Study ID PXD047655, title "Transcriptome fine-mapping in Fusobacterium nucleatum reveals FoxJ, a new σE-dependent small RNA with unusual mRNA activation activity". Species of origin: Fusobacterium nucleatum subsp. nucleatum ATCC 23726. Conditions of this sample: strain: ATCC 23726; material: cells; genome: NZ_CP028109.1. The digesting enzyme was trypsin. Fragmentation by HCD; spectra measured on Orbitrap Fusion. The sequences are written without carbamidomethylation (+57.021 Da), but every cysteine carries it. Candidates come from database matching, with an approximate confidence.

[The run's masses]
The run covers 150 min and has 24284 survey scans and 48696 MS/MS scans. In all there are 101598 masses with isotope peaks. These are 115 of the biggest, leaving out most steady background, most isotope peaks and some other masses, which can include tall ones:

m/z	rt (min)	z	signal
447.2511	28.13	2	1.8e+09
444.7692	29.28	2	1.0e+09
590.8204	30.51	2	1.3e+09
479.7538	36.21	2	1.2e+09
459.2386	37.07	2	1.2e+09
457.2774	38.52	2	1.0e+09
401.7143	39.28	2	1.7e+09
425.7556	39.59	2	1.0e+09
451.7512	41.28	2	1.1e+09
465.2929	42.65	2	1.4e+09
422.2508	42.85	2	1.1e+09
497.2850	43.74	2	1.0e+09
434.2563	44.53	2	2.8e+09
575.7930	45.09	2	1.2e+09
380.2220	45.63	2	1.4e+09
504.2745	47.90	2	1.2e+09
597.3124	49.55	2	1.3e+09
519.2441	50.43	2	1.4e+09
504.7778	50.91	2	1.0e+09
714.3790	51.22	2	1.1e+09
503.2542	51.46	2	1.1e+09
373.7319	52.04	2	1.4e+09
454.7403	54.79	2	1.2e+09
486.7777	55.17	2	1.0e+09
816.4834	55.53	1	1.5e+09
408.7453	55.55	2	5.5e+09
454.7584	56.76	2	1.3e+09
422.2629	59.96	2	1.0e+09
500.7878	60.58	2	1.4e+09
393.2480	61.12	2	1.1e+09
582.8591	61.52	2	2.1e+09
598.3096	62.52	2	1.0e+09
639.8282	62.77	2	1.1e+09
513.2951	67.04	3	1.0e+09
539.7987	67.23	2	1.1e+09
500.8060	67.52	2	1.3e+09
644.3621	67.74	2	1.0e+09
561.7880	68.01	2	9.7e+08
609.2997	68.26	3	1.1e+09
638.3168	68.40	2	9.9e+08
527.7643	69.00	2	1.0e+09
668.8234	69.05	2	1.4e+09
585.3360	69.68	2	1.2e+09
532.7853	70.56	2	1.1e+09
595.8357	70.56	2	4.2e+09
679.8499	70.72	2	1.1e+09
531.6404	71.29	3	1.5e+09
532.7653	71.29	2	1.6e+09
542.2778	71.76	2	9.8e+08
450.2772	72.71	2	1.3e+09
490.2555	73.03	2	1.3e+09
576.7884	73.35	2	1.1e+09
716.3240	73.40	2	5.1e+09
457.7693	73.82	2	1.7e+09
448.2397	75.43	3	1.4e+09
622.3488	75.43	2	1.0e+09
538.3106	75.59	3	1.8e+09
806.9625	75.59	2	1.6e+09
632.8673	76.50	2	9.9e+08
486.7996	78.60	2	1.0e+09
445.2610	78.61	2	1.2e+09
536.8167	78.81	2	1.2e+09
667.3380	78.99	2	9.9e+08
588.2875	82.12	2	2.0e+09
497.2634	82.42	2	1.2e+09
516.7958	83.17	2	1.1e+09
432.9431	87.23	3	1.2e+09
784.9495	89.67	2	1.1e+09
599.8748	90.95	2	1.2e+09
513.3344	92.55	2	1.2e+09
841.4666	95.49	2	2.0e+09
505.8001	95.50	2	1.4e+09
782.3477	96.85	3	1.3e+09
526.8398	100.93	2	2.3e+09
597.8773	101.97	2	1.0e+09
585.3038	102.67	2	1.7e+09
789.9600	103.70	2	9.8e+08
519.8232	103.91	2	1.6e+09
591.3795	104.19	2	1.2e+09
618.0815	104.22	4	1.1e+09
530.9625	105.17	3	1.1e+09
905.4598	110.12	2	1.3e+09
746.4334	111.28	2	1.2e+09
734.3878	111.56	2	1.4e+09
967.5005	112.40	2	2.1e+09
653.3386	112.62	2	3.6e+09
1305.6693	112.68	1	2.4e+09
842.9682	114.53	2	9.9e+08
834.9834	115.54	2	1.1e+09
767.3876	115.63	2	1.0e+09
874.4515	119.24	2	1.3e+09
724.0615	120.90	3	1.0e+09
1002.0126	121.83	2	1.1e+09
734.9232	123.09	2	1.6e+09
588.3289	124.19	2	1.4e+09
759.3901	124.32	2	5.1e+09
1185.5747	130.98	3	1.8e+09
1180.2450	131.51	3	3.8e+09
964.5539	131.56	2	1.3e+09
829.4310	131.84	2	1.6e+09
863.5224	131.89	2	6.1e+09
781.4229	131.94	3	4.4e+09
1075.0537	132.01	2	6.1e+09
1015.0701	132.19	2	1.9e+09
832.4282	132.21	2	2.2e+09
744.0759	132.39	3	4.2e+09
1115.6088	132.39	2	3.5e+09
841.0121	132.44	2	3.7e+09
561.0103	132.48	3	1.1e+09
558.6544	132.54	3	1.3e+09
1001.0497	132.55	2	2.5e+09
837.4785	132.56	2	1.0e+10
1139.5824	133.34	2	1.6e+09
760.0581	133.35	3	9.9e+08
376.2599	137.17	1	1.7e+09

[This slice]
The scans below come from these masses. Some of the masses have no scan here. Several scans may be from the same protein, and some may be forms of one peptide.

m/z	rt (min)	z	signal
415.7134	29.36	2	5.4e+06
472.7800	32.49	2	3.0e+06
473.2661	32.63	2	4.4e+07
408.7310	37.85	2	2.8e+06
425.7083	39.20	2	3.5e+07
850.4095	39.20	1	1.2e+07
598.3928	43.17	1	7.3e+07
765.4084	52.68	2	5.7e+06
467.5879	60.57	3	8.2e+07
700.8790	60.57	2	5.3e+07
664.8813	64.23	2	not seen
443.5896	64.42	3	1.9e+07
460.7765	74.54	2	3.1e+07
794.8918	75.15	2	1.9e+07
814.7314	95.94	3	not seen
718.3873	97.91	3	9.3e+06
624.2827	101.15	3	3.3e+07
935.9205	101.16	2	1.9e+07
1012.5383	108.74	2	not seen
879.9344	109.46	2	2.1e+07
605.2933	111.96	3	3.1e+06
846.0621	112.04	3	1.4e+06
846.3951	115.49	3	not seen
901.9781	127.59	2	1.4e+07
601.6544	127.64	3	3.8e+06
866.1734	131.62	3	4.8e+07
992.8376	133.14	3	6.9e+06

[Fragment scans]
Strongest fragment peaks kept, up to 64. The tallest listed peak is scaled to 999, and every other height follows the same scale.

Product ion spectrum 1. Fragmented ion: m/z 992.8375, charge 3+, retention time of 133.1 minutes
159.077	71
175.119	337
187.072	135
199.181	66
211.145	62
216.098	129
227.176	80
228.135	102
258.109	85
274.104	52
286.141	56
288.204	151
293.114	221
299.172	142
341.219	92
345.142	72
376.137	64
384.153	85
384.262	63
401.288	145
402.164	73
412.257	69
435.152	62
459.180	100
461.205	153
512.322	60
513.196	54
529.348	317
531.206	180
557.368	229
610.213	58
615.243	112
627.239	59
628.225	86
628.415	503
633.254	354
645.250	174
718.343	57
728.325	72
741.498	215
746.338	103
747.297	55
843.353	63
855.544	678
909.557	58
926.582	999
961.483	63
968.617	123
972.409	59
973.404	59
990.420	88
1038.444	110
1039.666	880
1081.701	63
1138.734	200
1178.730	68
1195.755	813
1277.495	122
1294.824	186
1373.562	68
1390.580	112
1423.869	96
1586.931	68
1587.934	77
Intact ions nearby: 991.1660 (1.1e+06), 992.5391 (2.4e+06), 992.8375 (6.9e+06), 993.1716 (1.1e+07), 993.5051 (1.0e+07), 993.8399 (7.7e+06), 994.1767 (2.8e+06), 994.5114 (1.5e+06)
Identified fragments: 159.077 [a(2)] | 175.119 [y(1)] | 187.072 [b(2)] | 199.181 [int II-CO] | 216.098 [int SQ] | 227.176 [int II] | 228.135 [int NI] | 258.109 [int QE] | 274.104 [b(3)] | 286.141 [int GDI] | 288.204 [y(2)] | 293.114 [int YE] | 299.172 [int IAN] | 341.219 [int IVQ] | 345.142 [int SQE] | 384.153 [b(4)-H2O] | 384.262 [y(3)-NH3] | 401.288 [y(3)] | 402.164 [b(4)] | 412.257 [int IANI] | 435.152 [int FDGD] | 461.205 [int PTFD] | 512.322 [y(4)-NH3] | 513.196 [b(5)-H2O] | 529.348 [y(4)] | 531.206 [b(5)] | 627.239 [b(6)-H2O] | 628.225 [b(6)-NH3] | 628.415 [y(5)] | 633.254 [int PTFDGD] | 645.250 [b(6)] | 741.498 [y(6)] | 843.353 [b(8)] | 855.544 [y(7)] | 909.557 [y(8)-NH3] | 926.582 [y(8)] | 972.409 [b(9)-H2O] | 973.404 [b(9)-H2O isotope] | 990.420 [b(9)] | 1039.666 [y(9)] | 1138.734 [y(10)] | 1178.730 [y(11)-NH3] | 1195.755 [y(11)] | 1277.495 [b(12)] | 1294.824 [y(12)] | 1373.562 [b(13)-NH3] | 1390.580 [b(13)] | 1423.869 [y(13)] | 1586.931 [y(14)] | 1587.934 [y(14) isotope]
Top candidate: DASQENPTFDGDIYEVGVIANIVQIIR
Assignment confidence: almost certain
Other contenders: none close

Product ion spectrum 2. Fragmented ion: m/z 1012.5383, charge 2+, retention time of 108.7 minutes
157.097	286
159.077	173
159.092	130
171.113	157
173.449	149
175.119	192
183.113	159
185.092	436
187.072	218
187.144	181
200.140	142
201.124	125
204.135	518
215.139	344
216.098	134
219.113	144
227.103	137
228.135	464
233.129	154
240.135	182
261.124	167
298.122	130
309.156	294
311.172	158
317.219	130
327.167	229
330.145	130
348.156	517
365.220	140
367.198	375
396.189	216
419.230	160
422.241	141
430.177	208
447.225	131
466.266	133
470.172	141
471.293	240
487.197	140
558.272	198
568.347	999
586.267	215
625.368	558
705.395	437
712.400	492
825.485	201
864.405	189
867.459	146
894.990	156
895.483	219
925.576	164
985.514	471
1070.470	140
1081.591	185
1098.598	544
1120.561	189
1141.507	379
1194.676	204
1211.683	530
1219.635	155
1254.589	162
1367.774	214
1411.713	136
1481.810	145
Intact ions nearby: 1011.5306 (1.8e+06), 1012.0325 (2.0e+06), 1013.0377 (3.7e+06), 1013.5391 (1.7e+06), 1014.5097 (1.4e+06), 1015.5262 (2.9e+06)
Identified fragments: 200.140 [a(2)] | 204.135 [y(2)] | 228.135 [b(2)] | 309.156 [int GPPG] | 317.219 [y(3)] | 365.220 [int PPGI] | 422.241 [int PPGIG] | 430.177 [int NPSM] | 471.293 [y(5)] | 487.197 [int PSMNG] | 568.347 [y(6)] | 586.267 [int PSMNGV] | 625.368 [y(7)] | 712.400 [y(8)] | 825.485 [y(9)] | 985.514 [y(10)] | 1098.598 [y(11)] | 1211.683 [y(12)] | 1367.774 [y(14)] | 1481.810 [y(15)]
Top candidate: LNPSMNGVILCLSGPPGIGK
Assignment confidence: almost certain
Other contenders: none close
Probable co-eluting peptide: DAEPTQSVLTITSNVVYGK/2 at m/z 1011.52, with 187.072 [b(2)] | 367.198 [y(3)] | 466.266 [y(4)] | 867.459 [y(8)] | 1081.591 [y(10)] | 1194.676 [y(11)]

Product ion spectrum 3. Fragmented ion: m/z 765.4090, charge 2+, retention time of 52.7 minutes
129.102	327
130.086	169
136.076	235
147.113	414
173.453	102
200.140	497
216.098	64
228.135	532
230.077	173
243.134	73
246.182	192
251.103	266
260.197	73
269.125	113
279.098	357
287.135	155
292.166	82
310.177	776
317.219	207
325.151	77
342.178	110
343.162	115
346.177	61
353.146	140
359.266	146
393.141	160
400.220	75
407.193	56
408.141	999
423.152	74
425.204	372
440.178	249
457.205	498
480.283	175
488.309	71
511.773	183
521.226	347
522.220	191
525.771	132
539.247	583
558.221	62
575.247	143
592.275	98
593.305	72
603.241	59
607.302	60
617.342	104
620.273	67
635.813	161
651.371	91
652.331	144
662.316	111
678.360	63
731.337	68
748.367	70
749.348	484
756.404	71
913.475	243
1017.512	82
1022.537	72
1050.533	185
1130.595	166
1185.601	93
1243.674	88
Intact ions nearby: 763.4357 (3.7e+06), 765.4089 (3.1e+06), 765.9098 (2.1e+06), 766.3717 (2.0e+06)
Identified fragments: 129.102 [y(1)-H2O] | 130.086 [y(1)-NH3] | 136.076 [immonium Y] | 147.113 [y(1)] | 260.197 [y(2)] | 269.125 [b(3)-H2O] | 287.135 [b(3)] | 317.219 [y(3)] | 400.220 [b(4)] | 480.283 [y(4)] | 525.771 [b(9)++] | 607.302 [b(10)++] | 617.342 [y(5)] | 635.813 [b(11)++] | 756.404 [precursor-H2O++] | 913.475 [b(8)] | 1017.512 [y(8)] | 1022.537 [a(9)] | 1050.533 [b(9)] | 1130.595 [y(9)] | 1243.674 [y(10)]
Top candidate: ASQILERDHYGLK
Assignment confidence: almost certain
Other contenders: none close

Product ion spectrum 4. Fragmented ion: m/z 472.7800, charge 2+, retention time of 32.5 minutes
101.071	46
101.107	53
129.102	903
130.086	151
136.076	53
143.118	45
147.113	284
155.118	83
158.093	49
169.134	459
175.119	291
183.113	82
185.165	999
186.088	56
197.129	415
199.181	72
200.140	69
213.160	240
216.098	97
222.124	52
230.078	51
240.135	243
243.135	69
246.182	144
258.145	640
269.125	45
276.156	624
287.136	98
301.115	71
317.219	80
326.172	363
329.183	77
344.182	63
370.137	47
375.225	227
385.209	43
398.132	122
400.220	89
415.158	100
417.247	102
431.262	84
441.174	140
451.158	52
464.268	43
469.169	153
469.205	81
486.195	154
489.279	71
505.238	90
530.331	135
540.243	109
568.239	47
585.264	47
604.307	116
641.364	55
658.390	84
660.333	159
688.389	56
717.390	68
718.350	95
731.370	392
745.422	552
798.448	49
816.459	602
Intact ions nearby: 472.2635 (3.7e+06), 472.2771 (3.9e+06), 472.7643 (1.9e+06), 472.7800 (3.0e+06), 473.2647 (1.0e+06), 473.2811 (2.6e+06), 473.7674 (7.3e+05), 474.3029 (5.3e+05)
Identified fragments: 101.071 [immonium Q] | 101.107 [a(1)] | 158.093 [y(1)-NH3] | 175.119 [y(1)] | 183.113 [b(2)-NH3] | 200.140 [b(2)] | 287.136 [y(2)-NH3] | 329.183 [int SQI] | 400.220 [y(3)-NH3] | 417.247 [y(3)] | 464.268 [precursor-NH3++] | 530.331 [y(4)] | 641.364 [y(5)-NH3] | 658.390 [y(5)] | 745.422 [y(6)] | 798.448 [y(7)-H2O] | 816.459 [y(7)]
Top candidate: KASQILER
Assignment confidence: almost certain
Other contenders: none close

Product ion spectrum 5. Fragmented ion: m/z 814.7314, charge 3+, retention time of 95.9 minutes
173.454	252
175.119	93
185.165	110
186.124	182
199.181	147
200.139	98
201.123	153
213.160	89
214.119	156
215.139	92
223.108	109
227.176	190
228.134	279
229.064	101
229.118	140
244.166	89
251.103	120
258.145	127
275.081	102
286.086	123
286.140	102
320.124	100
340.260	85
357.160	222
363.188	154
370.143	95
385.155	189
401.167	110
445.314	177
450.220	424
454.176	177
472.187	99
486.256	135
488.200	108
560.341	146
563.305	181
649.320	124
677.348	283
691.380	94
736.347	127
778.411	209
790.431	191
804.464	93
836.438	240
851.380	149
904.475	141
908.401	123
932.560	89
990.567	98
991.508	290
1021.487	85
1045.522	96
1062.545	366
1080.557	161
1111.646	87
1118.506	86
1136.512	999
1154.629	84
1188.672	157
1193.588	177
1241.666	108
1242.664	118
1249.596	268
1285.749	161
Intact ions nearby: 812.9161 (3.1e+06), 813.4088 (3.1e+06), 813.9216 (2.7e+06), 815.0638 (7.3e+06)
Identified fragments: 200.139 [int NL-CO] | 201.123 [int IS] | 223.108 [int YS-CO] | 228.134 [int NL] | 229.118 [int LD] | 251.103 [int YS] | 258.145 [y(2)-H2O] | 286.140 [int N[Deamidated]GL] | 363.188 [y(3)] | 401.167 [int N[Deamidated]GLD] | 450.220 [y(4)] | 486.256 [b(4)] | 563.305 [y(5)] | 649.320 [b(5)] | 677.348 [y(6)] | 736.347 [b(6)] | 790.431 [y(7)] | 851.380 [b(7)] | 904.475 [y(8)] | 908.401 [b(8)] | 991.508 [y(9)] | 1021.487 [b(9)] | 1045.522 [y(10)-NH3] | 1062.545 [y(10)] | 1118.506 [b(10)-H2O] | 1136.512 [b(10)] | 1193.588 [y(11)] | 1249.596 [b(11)]
Top candidate: KIEDYSN[Deamidated]GLDIMASNLNISSEK
Assignment confidence: almost certain
Other contenders: none close

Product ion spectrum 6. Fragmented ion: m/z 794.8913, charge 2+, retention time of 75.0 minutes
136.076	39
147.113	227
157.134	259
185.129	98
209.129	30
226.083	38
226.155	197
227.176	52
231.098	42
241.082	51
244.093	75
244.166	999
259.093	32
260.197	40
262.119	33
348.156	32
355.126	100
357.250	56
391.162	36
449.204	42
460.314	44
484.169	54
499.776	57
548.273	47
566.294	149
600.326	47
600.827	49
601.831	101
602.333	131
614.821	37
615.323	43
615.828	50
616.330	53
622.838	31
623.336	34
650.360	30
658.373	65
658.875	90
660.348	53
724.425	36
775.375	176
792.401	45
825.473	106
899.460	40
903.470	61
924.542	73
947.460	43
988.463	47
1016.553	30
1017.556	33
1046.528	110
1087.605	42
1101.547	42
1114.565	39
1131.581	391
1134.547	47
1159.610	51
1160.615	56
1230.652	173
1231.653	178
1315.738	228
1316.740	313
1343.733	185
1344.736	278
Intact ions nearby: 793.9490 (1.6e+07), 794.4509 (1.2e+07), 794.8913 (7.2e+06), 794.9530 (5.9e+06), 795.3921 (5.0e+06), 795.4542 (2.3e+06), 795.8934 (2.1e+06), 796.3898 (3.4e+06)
Identified fragments: 136.076 [immonium Y] | 147.113 [y(1)] | 231.098 [a(2)] | 241.082 [b(2)-H2O] | 259.093 [b(2)] | 260.197 [y(2)] | 355.126 [b(3)-H2O] | 460.314 [y(4)] | 484.169 [b(4)-H2O] | 724.425 [y(6)] | 825.473 [y(7)] | 924.542 [y(8)] | 1087.605 [y(9)]
Top candidate: EENEYVTTYTVIK
Assignment confidence: highly likely
Other contenders: none close
Probable co-eluting peptide: AIFGRDDKLDVIPK/2 at m/z 793.95, with 185.129 [b(2)] | 244.166 [y(2)] | 357.250 [y(3)] | 660.348 [b(6)] | 775.375 [b(7)] | 903.470 [b(8)] | 1016.553 [b(9)] | 1131.581 [b(10)] | 1230.652 [b(11)] | 1343.733 [b(12)]

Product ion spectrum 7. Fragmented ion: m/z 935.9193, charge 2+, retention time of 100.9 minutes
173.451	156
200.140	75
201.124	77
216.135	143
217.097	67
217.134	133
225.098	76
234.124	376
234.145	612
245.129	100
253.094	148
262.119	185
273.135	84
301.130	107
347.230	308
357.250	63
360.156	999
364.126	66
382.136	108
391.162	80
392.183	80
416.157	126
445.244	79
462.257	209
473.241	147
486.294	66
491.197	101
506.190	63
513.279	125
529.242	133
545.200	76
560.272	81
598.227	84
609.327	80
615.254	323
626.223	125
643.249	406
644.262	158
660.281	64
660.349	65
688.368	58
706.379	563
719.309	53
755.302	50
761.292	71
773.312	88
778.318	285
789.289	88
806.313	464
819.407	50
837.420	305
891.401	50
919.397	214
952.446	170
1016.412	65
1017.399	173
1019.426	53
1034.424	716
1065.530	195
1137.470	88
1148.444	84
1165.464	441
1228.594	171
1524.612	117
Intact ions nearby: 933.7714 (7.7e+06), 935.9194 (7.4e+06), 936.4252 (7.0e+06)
Identified fragments: 201.124 [int LS] | 216.135 [y(2)-H2O] | 217.134 [int PF-CO] | 225.098 [int DH-CO] | 234.124 [a(2)] | 234.145 [y(2)] | 245.129 [int PF] | 253.094 [int DH] | 262.119 [b(2)] | 273.135 [int HY-CO] | 301.130 [int HY] | 347.230 [y(3)] | 360.156 [int PFD] | 364.126 [int EDH-H2O] | 382.136 [int EDH] | 391.162 [b(3)] | 392.183 [int YID] | 416.157 [int DHY] | 462.257 [y(4)] | 473.241 [int PFDL] | 491.197 [int DMPF] | 506.190 [b(4)] | 529.242 [int DHYI] | 545.200 [int EDHY] | 560.272 [int PFDLS] | 609.327 [y(5)] | 615.254 [a(5)] | 626.223 [b(5)-NH3] | 643.249 [b(5)] | 688.368 [y(6)-H2O] | 706.379 [y(6)] | 778.318 [a(6)] | 789.289 [b(6)-NH3] | 806.313 [b(6)] | 819.407 [y(7)-H2O] | 837.420 [y(7)] | 891.401 [a(7)] | 919.397 [b(7)] | 952.446 [y(8)] | 1016.412 [b(8)-H2O] | 1017.399 [b(8)-NH3] | 1034.424 [b(8)] | 1065.530 [y(9)] | 1137.470 [a(9)] | 1148.444 [b(9)-NH3] | 1165.464 [b(9)] | 1228.594 [y(10)] | 1524.612 [b(12)]
Top candidate: NFEDHYIDMPFDLSK
Assignment confidence: almost certain
Other contenders: none close

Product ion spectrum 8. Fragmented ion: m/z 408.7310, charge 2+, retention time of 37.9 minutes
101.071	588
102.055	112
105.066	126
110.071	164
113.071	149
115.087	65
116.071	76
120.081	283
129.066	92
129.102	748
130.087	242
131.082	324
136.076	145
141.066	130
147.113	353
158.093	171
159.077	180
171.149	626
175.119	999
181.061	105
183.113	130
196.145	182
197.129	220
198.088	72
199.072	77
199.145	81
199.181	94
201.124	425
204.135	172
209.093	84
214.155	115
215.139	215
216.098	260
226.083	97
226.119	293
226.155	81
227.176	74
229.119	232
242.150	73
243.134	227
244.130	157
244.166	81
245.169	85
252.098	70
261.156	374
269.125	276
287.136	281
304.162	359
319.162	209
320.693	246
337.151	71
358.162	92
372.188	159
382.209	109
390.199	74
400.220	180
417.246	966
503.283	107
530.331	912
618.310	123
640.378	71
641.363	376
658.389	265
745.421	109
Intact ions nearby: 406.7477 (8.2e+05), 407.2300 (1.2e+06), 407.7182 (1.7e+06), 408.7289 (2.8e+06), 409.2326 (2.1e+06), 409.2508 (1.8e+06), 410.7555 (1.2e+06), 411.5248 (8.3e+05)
Compared with scan 4, the neutral mass is about 128.10 Da lighter. Shared peaks include scan 4's y(1), y(3), y(4), y(5) and y(6).
Identified fragments: 101.071 [immonium Q] | 102.055 [immonium E] | 131.082 [a(2)] | 141.066 [b(2)-H2O] | 158.093 [y(1)-NH3] | 159.077 [b(2)] | 175.119 [y(1)] | 198.088 [int SQ-H2O] | 199.181 [int IL-CO] | 214.155 [int QI-CO] | 215.139 [int LE-CO] | 216.098 [int SQ] | 227.176 [int IL] | 242.150 [int QI] | 243.134 [int LE] | 269.125 [b(3)-H2O] | 287.136 [b(3)] | 304.162 [y(2)] | 320.693 [y(5)-H2O++] | 382.209 [b(4)-H2O] | 400.220 [b(4)] | 417.246 [y(3)] | 530.331 [y(4)] | 640.378 [y(5)-H2O] | 641.363 [y(5)-NH3] | 658.389 [y(5)] | 745.421 [y(6)]
Top candidate: ASQILER
Assignment confidence: almost certain
Other contenders: none close

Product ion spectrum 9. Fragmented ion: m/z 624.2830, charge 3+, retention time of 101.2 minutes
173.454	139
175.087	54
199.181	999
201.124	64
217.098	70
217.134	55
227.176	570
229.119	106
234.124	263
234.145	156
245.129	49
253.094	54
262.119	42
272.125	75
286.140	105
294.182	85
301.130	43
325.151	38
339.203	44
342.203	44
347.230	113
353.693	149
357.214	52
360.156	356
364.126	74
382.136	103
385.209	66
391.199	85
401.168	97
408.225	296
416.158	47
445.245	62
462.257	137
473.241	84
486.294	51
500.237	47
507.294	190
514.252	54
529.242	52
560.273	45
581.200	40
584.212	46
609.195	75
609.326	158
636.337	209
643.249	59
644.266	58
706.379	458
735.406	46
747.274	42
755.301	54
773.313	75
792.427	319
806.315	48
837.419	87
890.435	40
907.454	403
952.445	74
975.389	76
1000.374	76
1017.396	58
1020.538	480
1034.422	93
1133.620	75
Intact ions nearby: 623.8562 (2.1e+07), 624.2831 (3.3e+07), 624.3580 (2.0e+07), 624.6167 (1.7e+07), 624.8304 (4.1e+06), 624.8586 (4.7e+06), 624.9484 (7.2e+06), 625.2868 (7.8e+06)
The same neutral mass as scan 7, in a different charge state and at about the same time. Recurring here: that scan's b(8), y(2), y(3), y(4), y(5), y(6), y(7) and y(8).
Identified fragments: 234.124 [a(2)] | 234.145 [y(2)] | 262.119 [b(2)] | 347.230 [y(3)] | 353.693 [y(6)++] | 360.156 [int PFD] | 364.126 [int EDH-H2O] | 382.136 [int EDH] | 416.158 [int DHY] | 462.257 [y(4)] | 473.241 [int PFDL] | 529.242 [int DHYI] | 560.273 [int PFDLS] | 609.326 [y(5)] | 643.249 [b(5)] | 706.379 [y(6)] | 806.315 [b(6)] | 837.419 [y(7)] | 952.445 [y(8)] | 1017.396 [b(8)-NH3] | 1034.422 [b(8)]
Top candidate: NFEDHYIDMPFDLSK
Assignment confidence: almost certain
Other contenders: none close

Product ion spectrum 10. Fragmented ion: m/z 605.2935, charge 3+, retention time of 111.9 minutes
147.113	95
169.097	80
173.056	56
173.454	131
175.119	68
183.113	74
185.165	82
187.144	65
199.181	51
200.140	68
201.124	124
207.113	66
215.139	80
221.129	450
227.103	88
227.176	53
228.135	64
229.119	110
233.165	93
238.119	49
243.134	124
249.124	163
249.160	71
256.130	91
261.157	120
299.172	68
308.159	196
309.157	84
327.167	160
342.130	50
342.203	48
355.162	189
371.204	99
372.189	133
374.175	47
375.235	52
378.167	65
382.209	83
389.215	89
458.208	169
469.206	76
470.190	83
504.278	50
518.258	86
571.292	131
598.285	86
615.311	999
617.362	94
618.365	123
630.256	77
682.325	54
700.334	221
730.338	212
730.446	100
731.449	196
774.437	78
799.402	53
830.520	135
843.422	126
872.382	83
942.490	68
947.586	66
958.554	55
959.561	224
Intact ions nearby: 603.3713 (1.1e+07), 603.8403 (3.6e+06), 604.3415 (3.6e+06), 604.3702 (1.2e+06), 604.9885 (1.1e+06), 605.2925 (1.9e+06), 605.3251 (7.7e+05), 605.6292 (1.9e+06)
Identified fragments: 147.113 [y(1)] | 173.056 [b(2)] | 238.119 [int PAS-H2O] | 256.130 [int PAS] | 261.157 [y(2)] | 308.159 [y(5)++] | 327.167 [int PASA] | 342.130 [int DPE] | 342.203 [int LEV] | 355.162 [int PEQ] | 371.204 [y(3)-H2O] | 372.189 [y(3)-NH3] | 374.175 [int MLE] | 389.215 [y(3)] | 458.208 [int PASAM] | 469.206 [int PEQN] | 470.190 [int DPEQ] | 518.258 [y(4)] | 571.292 [int PASAML] | 598.285 [y(5)-NH3] | 615.311 [y(5)] | 630.256 [b(7)] | 730.338 [y(6)] | 843.422 [y(7)] | 872.382 [b(9)] | 942.490 [y(8)]
Top candidate: GDPASAMLEVLDPEQNK
Assignment confidence: almost certain
Other contenders: none close

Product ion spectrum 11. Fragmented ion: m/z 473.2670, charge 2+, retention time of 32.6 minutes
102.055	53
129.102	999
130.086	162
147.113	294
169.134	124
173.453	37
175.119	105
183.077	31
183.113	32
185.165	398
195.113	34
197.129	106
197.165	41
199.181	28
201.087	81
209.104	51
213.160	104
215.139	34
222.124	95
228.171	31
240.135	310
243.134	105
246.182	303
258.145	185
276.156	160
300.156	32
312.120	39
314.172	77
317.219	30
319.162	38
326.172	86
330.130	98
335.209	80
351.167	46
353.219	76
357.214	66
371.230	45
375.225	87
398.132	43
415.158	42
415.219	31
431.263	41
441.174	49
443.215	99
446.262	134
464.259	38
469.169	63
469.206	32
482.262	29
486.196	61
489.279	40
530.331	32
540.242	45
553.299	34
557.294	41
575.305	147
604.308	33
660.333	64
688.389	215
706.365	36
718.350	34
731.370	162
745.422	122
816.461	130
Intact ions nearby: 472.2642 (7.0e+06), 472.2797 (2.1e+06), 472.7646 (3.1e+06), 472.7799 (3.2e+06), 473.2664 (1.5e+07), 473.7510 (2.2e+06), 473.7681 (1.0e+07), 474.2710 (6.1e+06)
Identified fragments: 102.055 [a(1)] | 129.102 [y(1)-H2O] | 130.086 [y(1)-NH3] | 147.113 [y(1)] | 228.171 [y(2)-H2O] | 240.135 [b(2)-H2O] | 246.182 [y(2)] | 258.145 [b(2)] | 300.156 [int AEV] | 312.120 [int EAE-H2O] | 314.172 [int LEA] | 330.130 [int EAE] | 353.219 [b(3)-H2O] | 357.214 [y(3)-H2O] | 371.230 [b(3)] | 375.225 [y(3)] | 443.215 [int LEAE] | 446.262 [y(4)] | 464.259 [precursor-H2O++] | 482.262 [b(4)-H2O] | 553.299 [b(5)-H2O] | 557.294 [y(5)-H2O] | 575.305 [y(5)] | 688.389 [y(6)]
Top candidate: EKLEAEVK
Assignment confidence: almost certain
Other contenders: none close

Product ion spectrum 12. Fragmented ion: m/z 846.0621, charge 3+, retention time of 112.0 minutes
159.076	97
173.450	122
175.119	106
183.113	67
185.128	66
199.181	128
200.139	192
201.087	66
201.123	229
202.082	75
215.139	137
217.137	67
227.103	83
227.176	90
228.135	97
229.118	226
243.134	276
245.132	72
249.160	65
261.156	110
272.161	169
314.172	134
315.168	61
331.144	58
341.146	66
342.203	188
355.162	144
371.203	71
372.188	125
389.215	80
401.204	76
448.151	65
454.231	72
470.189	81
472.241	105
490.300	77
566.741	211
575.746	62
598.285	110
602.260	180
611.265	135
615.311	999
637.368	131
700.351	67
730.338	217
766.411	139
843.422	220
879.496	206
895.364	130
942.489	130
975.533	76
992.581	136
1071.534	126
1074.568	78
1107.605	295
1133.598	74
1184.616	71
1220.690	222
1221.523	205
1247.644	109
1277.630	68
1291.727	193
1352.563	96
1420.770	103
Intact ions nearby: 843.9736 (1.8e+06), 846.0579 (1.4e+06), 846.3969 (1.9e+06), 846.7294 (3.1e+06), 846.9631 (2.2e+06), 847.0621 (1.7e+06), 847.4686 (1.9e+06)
Relative to scan 10, the neutral mass is about 722.31 Da heavier. Shared peaks include scan 10's y(2), y(3), y(5), y(6), y(7) and y(8). Shifted by that mass: scan 10's b(2) to 895.364 (b(8) here), b(7) to 1352.563 (b(13) here).
Identified fragments: 261.156 [y(2)] | 341.146 [int GDPA] | 342.203 [int LEV] | 355.162 [int PEQ] | 371.203 [y(3)-H2O] | 372.188 [y(3)-NH3] | 389.215 [y(3)] | 448.151 [b(4)] | 470.189 [int DPEQ] | 566.741 [b(11)-H2O++] | 575.746 [b(11)++] | 598.285 [y(5)-NH3] | 602.260 [b(12)-H2O++] | 611.265 [b(12)++] | 615.311 [y(5)] | 730.338 [y(6)] | 843.422 [y(7)] | 895.364 [b(8)] | 942.489 [y(8)] | 1071.534 [y(9)] | 1184.616 [y(10)] | 1221.523 [b(12)] | 1352.563 [b(13)]
Top candidate: MSNDFKGDPASAMLEVLDPEQNK
Assignment confidence: almost certain
Other contenders: none close

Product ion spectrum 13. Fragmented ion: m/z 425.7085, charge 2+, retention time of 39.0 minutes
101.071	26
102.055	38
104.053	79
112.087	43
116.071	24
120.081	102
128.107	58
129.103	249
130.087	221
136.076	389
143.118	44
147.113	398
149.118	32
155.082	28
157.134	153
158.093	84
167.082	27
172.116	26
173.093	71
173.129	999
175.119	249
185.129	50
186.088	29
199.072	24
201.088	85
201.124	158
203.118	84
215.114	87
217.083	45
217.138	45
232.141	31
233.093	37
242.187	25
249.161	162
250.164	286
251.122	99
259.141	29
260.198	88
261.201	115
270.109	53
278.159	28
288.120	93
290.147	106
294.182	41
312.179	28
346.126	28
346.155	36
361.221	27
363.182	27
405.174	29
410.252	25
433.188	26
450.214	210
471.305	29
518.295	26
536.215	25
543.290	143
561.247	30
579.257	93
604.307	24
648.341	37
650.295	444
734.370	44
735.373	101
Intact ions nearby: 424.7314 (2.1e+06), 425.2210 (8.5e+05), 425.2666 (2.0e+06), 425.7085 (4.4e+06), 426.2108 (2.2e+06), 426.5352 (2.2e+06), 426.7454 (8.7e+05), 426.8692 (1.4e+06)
Identified fragments: 102.055 [immonium E] | 104.053 [immonium M] | 112.087 [immonium R-NH3] | 158.093 [y(1)-NH3] | 173.129 [a(2)] | 175.119 [y(1)] | 201.124 [b(2)] | 215.114 [y(2)-NH3] | 232.141 [y(2)] | 270.109 [int AES-H2O] | 288.120 [int AES] | 346.155 [y(3)-NH3] | 363.182 [y(3)] | 433.188 [y(4)-NH3] | 450.214 [y(4)] | 561.247 [y(5)-H2O] | 579.257 [y(5)] | 650.295 [y(6)]
Top candidate: SIAESMGR
Assignment confidence: almost certain
Other contenders: none close

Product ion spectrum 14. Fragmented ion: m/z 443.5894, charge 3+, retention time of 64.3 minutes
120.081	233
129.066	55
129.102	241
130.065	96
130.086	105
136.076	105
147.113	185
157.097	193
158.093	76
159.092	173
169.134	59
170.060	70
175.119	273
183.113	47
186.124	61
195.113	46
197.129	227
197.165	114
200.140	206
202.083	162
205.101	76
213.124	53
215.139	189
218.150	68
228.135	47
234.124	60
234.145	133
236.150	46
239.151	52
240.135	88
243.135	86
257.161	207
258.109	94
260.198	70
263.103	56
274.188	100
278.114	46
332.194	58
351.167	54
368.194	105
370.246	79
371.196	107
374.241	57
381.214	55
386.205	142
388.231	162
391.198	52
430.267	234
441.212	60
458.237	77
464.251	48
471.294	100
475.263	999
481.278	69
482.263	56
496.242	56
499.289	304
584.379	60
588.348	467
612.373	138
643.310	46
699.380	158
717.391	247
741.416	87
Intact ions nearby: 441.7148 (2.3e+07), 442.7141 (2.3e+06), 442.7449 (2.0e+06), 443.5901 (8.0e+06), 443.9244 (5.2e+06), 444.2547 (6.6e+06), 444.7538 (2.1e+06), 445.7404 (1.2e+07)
Identified fragments: 120.081 [b(2)-H2O++] | 158.093 [y(1)-NH3] | 175.119 [y(1)] | 202.083 [int SN] | 215.139 [int EI-CO] | 239.151 [b(2)-H2O] | 240.135 [b(2)-NH3] | 243.135 [int EI] | 257.161 [b(2)] | 258.109 [int QE] | 274.188 [y(2)] | 368.194 [b(3)-H2O] | 371.196 [int QEI] | 386.205 [b(3)] | 388.231 [y(3)] | 458.237 [y(4)-NH3] | 471.294 [a(4)] | 475.263 [y(4)] | 481.278 [b(4)-H2O] | 482.263 [b(4)-NH3] | 499.289 [b(4)] | 584.379 [a(5)] | 588.348 [y(5)] | 612.373 [b(5)] | 699.380 [y(6)-H2O] | 717.391 [y(6)] | 741.416 [b(6)]
Top candidate: KQEILEISNVR
Assignment confidence: almost certain
Other contenders: none close

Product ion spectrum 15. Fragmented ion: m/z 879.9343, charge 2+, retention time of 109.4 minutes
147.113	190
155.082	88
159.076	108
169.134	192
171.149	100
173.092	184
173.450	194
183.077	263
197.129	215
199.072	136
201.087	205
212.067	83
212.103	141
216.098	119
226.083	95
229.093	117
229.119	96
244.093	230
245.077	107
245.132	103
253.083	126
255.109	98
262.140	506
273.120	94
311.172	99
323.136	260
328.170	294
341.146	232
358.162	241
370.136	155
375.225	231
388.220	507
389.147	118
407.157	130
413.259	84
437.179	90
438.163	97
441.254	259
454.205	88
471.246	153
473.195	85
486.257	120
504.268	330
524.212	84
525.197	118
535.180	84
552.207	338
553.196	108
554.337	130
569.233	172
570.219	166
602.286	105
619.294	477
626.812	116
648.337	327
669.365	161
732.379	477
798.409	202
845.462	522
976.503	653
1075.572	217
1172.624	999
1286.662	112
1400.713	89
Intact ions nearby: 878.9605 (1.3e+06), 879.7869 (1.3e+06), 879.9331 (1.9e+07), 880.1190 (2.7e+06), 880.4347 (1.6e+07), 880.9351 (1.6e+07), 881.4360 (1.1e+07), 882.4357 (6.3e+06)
Identified fragments: 147.113 [y(1)] | 159.076 [int GT] | 169.134 [int PV-CO] | 173.092 [a(2)] | 183.077 [b(2)-H2O] | 197.129 [int PV] | 201.087 [b(2)] | 212.103 [int NP] | 216.098 [int TN] | 229.093 [int NN] | 229.119 [int LD] | 245.077 [int DE] | 245.132 [int ML] | 255.109 [int GTN-H2O] | 262.140 [y(2)] | 273.120 [int GTN] | 311.172 [int NPV] | 328.170 [int PVM] | 341.146 [b(4)-H2O] | 358.162 [int LDE] | 375.225 [y(3)] | 441.254 [int PVML] | 471.246 [int LLDE] | 473.195 [b(5)] | 486.257 [y(4)-H2O] | 504.268 [y(4)] | 554.337 [int PVMLL] | 569.233 [b(6)-H2O] | 570.219 [b(6)-NH3] | 619.294 [y(5)] | 669.365 [int PVMLLD] | 732.379 [y(6)] | 845.462 [y(7)] | 976.503 [y(8)] | 1075.572 [y(9)] | 1172.624 [y(10)] | 1286.662 [y(11)] | 1400.713 [y(12)]
Top candidate: EAGTNNPVMLLDEIDK
Assignment confidence: almost certain
Other contenders: none close

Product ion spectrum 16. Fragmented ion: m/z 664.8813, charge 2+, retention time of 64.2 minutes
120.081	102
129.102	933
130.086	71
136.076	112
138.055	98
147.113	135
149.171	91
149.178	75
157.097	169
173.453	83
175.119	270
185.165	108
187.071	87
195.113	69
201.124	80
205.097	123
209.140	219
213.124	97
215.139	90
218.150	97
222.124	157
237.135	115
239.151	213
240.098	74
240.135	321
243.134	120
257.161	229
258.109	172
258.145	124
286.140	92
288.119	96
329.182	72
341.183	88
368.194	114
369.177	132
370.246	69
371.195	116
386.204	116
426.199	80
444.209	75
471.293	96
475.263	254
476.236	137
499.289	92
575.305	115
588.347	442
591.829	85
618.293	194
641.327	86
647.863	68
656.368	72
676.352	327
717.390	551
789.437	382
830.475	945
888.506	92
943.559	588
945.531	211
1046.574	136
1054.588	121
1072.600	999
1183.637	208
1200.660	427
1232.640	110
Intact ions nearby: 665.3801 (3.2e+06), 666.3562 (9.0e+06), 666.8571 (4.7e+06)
Same neutral mass as scan 14, in a different charge state and at about the same time. Shared peaks include that scan's b(2), b(3), b(4), y(1), y(4), y(5) and y(6).
Identified fragments: 175.119 [y(1)] | 201.124 [int IS] | 215.139 [int EI-CO] | 239.151 [b(2)-H2O] | 240.098 [int QE-H2O] | 240.135 [b(2)-NH3] | 243.134 [int EI] | 257.161 [b(2)] | 258.109 [int QE] | 368.194 [b(3)-H2O] | 369.177 [b(3)-NH3] | 371.195 [int QEI] | 386.204 [b(3)] | 444.209 [int EISN] | 471.293 [a(4)] | 475.263 [y(4)] | 499.289 [b(4)] | 588.347 [y(5)] | 591.829 [y(10)-H2O++] | 656.368 [precursor-NH3++] | 717.390 [y(6)] | 830.475 [y(7)] | 943.559 [y(8)] | 1054.588 [y(9)-H2O] | 1072.600 [y(9)] | 1183.637 [y(10)-NH3] | 1200.660 [y(10)]
Top candidate: KQEILEISNVR
Assignment confidence: almost certain
Other contenders: none close

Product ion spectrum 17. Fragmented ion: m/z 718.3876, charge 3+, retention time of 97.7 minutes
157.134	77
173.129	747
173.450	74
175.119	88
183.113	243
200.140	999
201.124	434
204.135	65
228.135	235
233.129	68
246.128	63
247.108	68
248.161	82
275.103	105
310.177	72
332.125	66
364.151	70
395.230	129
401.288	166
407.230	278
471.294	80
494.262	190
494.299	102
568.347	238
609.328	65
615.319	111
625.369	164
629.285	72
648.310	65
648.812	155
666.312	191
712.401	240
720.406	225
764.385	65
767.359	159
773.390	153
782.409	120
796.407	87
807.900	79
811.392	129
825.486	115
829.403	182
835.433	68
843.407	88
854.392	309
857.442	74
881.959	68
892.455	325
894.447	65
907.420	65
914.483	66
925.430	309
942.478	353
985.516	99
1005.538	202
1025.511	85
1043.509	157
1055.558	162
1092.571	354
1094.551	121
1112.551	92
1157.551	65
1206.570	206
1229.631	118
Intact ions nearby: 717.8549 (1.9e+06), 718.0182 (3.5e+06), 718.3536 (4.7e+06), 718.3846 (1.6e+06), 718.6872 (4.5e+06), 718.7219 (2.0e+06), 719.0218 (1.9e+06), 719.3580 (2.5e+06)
Relative to scan 2, this peptide measures about 129.08 Da heavier. Recurring here: that scan's y(2), y(5), y(6), y(7), y(8), y(9) and y(10).
Identified fragments: 204.135 [y(2)] | 471.294 [y(5)] | 568.347 [y(6)] | 625.369 [y(7)] | 712.401 [y(8)] | 825.486 [y(9)] | 843.407 [b(8)] | 914.483 [a(9)] | 942.478 [b(9)] | 985.516 [y(10)] | 1055.558 [b(10)]
Top candidate: KLNPSMN[Deamidated]GVILCLSGPPGIGK
Assignment confidence: more likely than not
Other contenders: KLN[Deamidated]PSMNGVILCLSGPPGIGK (less likely)

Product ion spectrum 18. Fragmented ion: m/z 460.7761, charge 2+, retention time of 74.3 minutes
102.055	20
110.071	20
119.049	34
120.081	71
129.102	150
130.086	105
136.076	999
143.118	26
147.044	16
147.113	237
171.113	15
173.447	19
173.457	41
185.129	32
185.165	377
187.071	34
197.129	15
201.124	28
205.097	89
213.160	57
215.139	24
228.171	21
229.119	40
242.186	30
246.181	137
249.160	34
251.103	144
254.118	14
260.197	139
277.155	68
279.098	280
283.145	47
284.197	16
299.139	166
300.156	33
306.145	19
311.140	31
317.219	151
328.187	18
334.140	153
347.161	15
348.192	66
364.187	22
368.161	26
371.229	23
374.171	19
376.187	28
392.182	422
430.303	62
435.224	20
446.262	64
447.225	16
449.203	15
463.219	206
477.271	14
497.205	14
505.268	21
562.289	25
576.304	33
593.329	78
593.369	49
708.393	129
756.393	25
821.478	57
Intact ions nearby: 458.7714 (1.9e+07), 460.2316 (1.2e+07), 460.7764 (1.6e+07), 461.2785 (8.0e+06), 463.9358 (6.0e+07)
Identified fragments: 129.102 [y(1)-H2O] | 130.086 [y(1)-NH3] | 136.076 [immonium Y] | 143.118 [int AV-CO] | 147.113 [y(1)] | 171.113 [int AV] | 185.129 [int LA] | 185.165 [a(2)] | 201.124 [int LD-CO] | 213.160 [b(2)] | 228.171 [y(2)-H2O] | 229.119 [int LD] | 246.181 [y(2)] | 249.160 [int YL-CO] | 251.103 [int DY-CO] | 277.155 [int YL] | 279.098 [int DY] | 284.197 [int LAV] | 317.219 [y(3)] | 328.187 [b(3)] | 348.192 [int YLA] | 392.182 [int LDY] | 430.303 [y(4)] | 463.219 [int DYLA] | 505.268 [int LDYL] | 593.369 [y(5)] | 708.393 [y(6)] | 821.478 [y(7)]
Top candidate: VLDYLAVK
Assignment confidence: almost certain
Other contenders: none close

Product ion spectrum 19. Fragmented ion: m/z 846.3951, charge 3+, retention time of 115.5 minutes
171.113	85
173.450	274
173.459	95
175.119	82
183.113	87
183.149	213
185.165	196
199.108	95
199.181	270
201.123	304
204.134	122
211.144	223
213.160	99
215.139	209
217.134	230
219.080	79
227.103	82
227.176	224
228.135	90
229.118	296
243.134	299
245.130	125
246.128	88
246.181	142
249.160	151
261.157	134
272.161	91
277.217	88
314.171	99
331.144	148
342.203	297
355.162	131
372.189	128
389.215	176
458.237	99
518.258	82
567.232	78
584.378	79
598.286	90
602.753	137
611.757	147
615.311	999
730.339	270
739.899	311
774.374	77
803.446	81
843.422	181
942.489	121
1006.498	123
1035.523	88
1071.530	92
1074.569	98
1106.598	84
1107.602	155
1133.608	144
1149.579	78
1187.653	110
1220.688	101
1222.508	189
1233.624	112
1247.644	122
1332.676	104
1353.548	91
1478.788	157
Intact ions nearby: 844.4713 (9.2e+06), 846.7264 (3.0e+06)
Relative to scan 12, this peptide measures about 1.00 Da heavier. The peaks in common include that scan's y(2), y(3), y(5), y(6), y(7), y(8) and y(9). Shifted by that mass, divided by the ion's charge: scan 12's b(12) to 1222.508, b(12)++ to 611.757, b(13) to 1353.548.
Identified fragments: 219.080 [b(2)] | 261.157 [y(2)] | 342.203 [int LEV] | 355.162 [int PEQ] | 372.189 [y(3)-NH3] | 389.215 [y(3)] | 518.258 [y(4)] | 567.232 [b(11)-H2O++] | 598.286 [y(5)-NH3] | 602.753 [b(12)-H2O++] | 611.757 [b(12)++] | 615.311 [y(5)] | 730.339 [y(6)] | 843.422 [y(7)] | 942.489 [y(8)] | 1071.530 [y(9)] | 1222.508 [b(12)] | 1353.548 [b(13)]
Top candidate: MSN[Deamidated]DFKGDPASAMLEVLDPEQNK
Assignment confidence: more likely than not
Other contenders: none close

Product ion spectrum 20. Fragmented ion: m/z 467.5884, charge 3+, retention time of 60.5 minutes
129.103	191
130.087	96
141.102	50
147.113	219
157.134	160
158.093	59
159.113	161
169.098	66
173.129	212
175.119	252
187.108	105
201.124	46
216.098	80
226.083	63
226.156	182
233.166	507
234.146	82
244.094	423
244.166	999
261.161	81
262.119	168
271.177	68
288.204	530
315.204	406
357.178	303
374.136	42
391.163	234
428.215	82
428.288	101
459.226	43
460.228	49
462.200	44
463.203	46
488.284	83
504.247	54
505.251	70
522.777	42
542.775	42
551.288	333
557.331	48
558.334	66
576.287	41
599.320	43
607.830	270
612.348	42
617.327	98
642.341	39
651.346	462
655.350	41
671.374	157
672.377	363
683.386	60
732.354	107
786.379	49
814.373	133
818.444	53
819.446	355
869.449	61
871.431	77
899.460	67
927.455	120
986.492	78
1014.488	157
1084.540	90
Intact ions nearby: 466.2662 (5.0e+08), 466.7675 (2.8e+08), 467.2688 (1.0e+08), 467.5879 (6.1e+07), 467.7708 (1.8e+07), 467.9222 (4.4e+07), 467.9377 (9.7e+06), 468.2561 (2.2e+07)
Identified fragments: 158.093 [y(1)-NH3] | 159.113 [a(2)] | 169.098 [b(2)-H2O] | 175.119 [y(1)] | 187.108 [b(2)] | 271.177 [y(2)-NH3] | 288.204 [y(2)] | 488.284 [y(4)] | 522.777 [y(9)++] | 542.775 [y(10)-NH3++] | 551.288 [y(10)++] | 599.320 [y(5)-H2O] | 607.830 [y(11)++] | 617.327 [y(5)] | 642.341 [y(12)-H2O++] | 651.346 [y(12)++] | 732.354 [y(6)] | 871.431 [y(7)-NH3] | 1084.540 [y(10)-NH3]
Top candidate: VSLGGVRDEAEIR
Assignment confidence: almost certain
Other contenders: none close
Probable co-eluting peptide: IFNEIAPK/2 at m/z 466.27, with 147.113 [y(1)] | 244.166 [y(2)] | 261.161 [b(2)] | 315.204 [y(3)] | 428.288 [y(4)] | 504.247 [b(4)] | 557.331 [y(5)] | 671.374 [y(6)] | 818.444 [y(7)]

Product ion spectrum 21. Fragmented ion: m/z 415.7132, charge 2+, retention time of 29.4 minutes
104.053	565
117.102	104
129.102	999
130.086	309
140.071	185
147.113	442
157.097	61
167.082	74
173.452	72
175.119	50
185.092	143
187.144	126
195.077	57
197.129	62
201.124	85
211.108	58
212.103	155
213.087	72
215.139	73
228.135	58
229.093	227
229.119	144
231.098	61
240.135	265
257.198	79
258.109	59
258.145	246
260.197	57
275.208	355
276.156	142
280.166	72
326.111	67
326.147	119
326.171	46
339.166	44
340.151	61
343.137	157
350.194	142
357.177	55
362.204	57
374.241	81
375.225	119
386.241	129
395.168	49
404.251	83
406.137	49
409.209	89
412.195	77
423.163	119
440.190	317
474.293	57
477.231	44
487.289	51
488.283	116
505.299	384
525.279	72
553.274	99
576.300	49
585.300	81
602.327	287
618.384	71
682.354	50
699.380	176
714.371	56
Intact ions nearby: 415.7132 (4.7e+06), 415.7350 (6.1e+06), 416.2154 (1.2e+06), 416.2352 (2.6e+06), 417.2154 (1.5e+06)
Identified fragments: 104.053 [immonium M] | 129.102 [y(1)-H2O] | 130.086 [y(1)-NH3] | 147.113 [y(1)] | 260.197 [y(2)] | 326.147 [int PNN] | 343.137 [int NNN] | 350.194 [y(6)++] | 374.241 [y(3)] | 440.190 [int PNNN] | 488.283 [y(4)] | 553.274 [int PNNNI] | 585.300 [y(5)-NH3] | 602.327 [y(5)] | 682.354 [y(6)-NH3] | 699.380 [y(6)]
Top candidate: MPNNNIK
Assignment confidence: almost certain
Other contenders: none close

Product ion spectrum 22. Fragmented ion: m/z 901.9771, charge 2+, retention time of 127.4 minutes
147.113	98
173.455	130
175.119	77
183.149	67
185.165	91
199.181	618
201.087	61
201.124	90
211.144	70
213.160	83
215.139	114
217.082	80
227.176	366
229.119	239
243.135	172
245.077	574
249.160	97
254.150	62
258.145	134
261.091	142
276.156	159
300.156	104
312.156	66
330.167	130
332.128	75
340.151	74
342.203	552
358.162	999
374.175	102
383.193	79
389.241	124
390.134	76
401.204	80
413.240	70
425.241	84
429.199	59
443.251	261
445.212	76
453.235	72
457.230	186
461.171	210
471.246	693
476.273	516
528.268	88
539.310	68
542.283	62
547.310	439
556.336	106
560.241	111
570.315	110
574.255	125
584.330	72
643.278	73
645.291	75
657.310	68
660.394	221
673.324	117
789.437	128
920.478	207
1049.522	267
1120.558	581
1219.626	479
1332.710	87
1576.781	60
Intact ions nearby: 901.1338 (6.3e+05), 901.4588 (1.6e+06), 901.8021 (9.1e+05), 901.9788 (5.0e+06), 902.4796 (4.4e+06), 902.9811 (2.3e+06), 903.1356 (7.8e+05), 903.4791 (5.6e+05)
Identified fragments: 147.113 [y(1)] | 185.165 [int IV-CO] | 199.181 [a(2)] | 201.087 [int AE] | 201.124 [int SL] | 213.160 [int IV] | 215.139 [int EI-CO] | 217.082 [int DE-CO] | 227.176 [b(2)] | 229.119 [int LD] | 243.135 [int EI] | 245.077 [int DE] | 258.145 [y(2)-H2O] | 261.091 [int EM] | 276.156 [y(2)] | 300.156 [int VAE] | 312.156 [int SLE-H2O] | 330.167 [int SLE] | 332.128 [int AEM] | 340.151 [int LDE-H2O] | 342.203 [b(3)] | 358.162 [int LDE] | 374.175 [int MEI] | 389.241 [y(3)] | 390.134 [int EME] | 401.204 [int EIAS] | 413.240 [int EIVA] | 443.251 [a(4)] | 445.212 [int MEIA] | 453.235 [b(4)-H2O] | 457.230 [int DEIV] | 461.171 [int AEME] | 471.246 [b(4)] | 476.273 [y(4)] | 547.310 [y(5)] | 556.336 [a(5)] | 584.330 [b(5)] | 660.394 [y(6)] | 789.437 [y(7)] | 920.478 [y(8)] | 1049.522 [y(9)] | 1120.558 [y(10)] | 1219.626 [y(11)] | 1332.710 [y(12)] | 1576.781 [y(14)]
Top candidate: ILDEIVAEMEIASLEK
Assignment confidence: almost certain
Other contenders: none close

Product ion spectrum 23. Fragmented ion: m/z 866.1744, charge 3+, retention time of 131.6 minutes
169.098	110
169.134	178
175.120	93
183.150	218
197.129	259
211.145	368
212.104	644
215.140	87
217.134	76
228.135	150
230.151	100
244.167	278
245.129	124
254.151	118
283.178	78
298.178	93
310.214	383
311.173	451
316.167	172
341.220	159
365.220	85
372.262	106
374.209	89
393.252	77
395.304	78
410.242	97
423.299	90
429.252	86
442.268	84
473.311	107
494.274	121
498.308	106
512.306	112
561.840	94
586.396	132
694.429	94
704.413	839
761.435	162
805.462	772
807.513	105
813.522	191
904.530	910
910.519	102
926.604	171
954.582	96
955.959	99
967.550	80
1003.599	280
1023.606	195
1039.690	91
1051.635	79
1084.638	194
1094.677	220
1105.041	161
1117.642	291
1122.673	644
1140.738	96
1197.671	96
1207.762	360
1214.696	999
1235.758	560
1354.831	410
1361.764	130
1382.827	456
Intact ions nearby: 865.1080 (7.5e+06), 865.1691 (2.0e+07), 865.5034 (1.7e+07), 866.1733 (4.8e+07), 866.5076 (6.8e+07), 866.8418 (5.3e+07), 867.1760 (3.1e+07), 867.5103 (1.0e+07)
Identified fragments: 169.098 [b(2)] | 175.120 [y(1)] | 183.150 [int LP-CO] | 211.145 [int LP] | 212.104 [int PN] | 217.134 [int PF-CO] | 245.129 [int PF] | 298.178 [int VTP] | 311.173 [int PNV] | 316.167 [b(3)] | 374.209 [int PIY] | 410.242 [int PNVV] | 429.252 [b(4)] | 473.311 [int LVIF] | 494.274 [y(4)] | 498.308 [int IRDL] | 512.306 [b(9)++] | 561.840 [b(10)++] | 694.429 [int PIRDLV] | 704.413 [y(6)] | 805.462 [y(7)] | 904.530 [y(8)] | 910.519 [b(8)] | 1003.599 [y(9)] | 1023.606 [b(9)] | 1084.638 [y(19)++] | 1094.677 [a(10)] | 1117.642 [y(10)] | 1122.673 [b(10)] | 1197.671 [y(11)-NH3] | 1207.762 [a(11)] | 1214.696 [y(11)] | 1235.758 [b(11)] | 1354.831 [a(12)] | 1361.764 [y(12)] | 1382.827 [b(12)]
Top candidate: APFLPIRDLVIFPNVVTPIYVGR
Assignment confidence: almost certain
Other contenders: none close

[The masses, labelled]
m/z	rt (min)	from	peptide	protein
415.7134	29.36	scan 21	MPNNNIK	lon
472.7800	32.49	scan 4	KASQILER	lon
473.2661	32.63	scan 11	EKLEAEVK	lon
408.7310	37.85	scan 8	ASQILER	lon
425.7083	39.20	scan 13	SIAESMGR	lon
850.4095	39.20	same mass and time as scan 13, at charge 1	SIAESMGR	lon
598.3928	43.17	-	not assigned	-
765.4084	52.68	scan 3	ASQILERDHYGLK	lon
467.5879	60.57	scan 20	VSLGGVRDEAEIR	lon
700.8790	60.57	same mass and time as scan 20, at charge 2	VSLGGVRDEAEIR	lon
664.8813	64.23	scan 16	KQEILEISNVR	lon
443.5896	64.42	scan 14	KQEILEISNVR	lon
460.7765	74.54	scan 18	VLDYLAVK	lon
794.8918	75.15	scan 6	EENEYVTTYTVIK	lon
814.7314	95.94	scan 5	KIEDYSN[Deamidated]GLDIMASNLNISSEK	lon
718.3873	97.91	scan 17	KLNPSMN[Deamidated]GVILCLSGPPGIGK (site uncertain)	lon
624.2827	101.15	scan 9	NFEDHYIDMPFDLSK	lon
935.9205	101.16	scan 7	NFEDHYIDMPFDLSK	lon
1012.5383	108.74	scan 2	LNPSMNGVILCLSGPPGIGK	lon
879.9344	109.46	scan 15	EAGTNNPVMLLDEIDK	lon
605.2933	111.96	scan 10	GDPASAMLEVLDPEQNK	lon
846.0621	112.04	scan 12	MSNDFKGDPASAMLEVLDPEQNK	lon
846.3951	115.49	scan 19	MSN[Deamidated]DFKGDPASAMLEVLDPEQNK (uncertain)	lon, if the peptide is right
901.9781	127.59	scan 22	ILDEIVAEMEIASLEK	lon
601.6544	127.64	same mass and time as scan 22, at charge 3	ILDEIVAEMEIASLEK	lon
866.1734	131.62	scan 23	APFLPIRDLVIFPNVVTPIYVGR	lon
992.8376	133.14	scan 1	DASQENPTFDGDIYEVGVIANIVQIIR	lon

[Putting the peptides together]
- Scans 1, 2, 3, 4, 5, 6, 7, 8, 9, 10, 11, 12, 13, 14, 15, 16, 17, 18, 20, 21, 22 and 23: 20 peptides of Lon protease (lon, Q8RHK0). These scans cover residues 4-26, 50-83, 100-112, 152-184, 190-205, 262-269, 308-321, 327-355, 361-368, 373-385 and 405-458 of its 768 residues. Scan 19 may belong here too.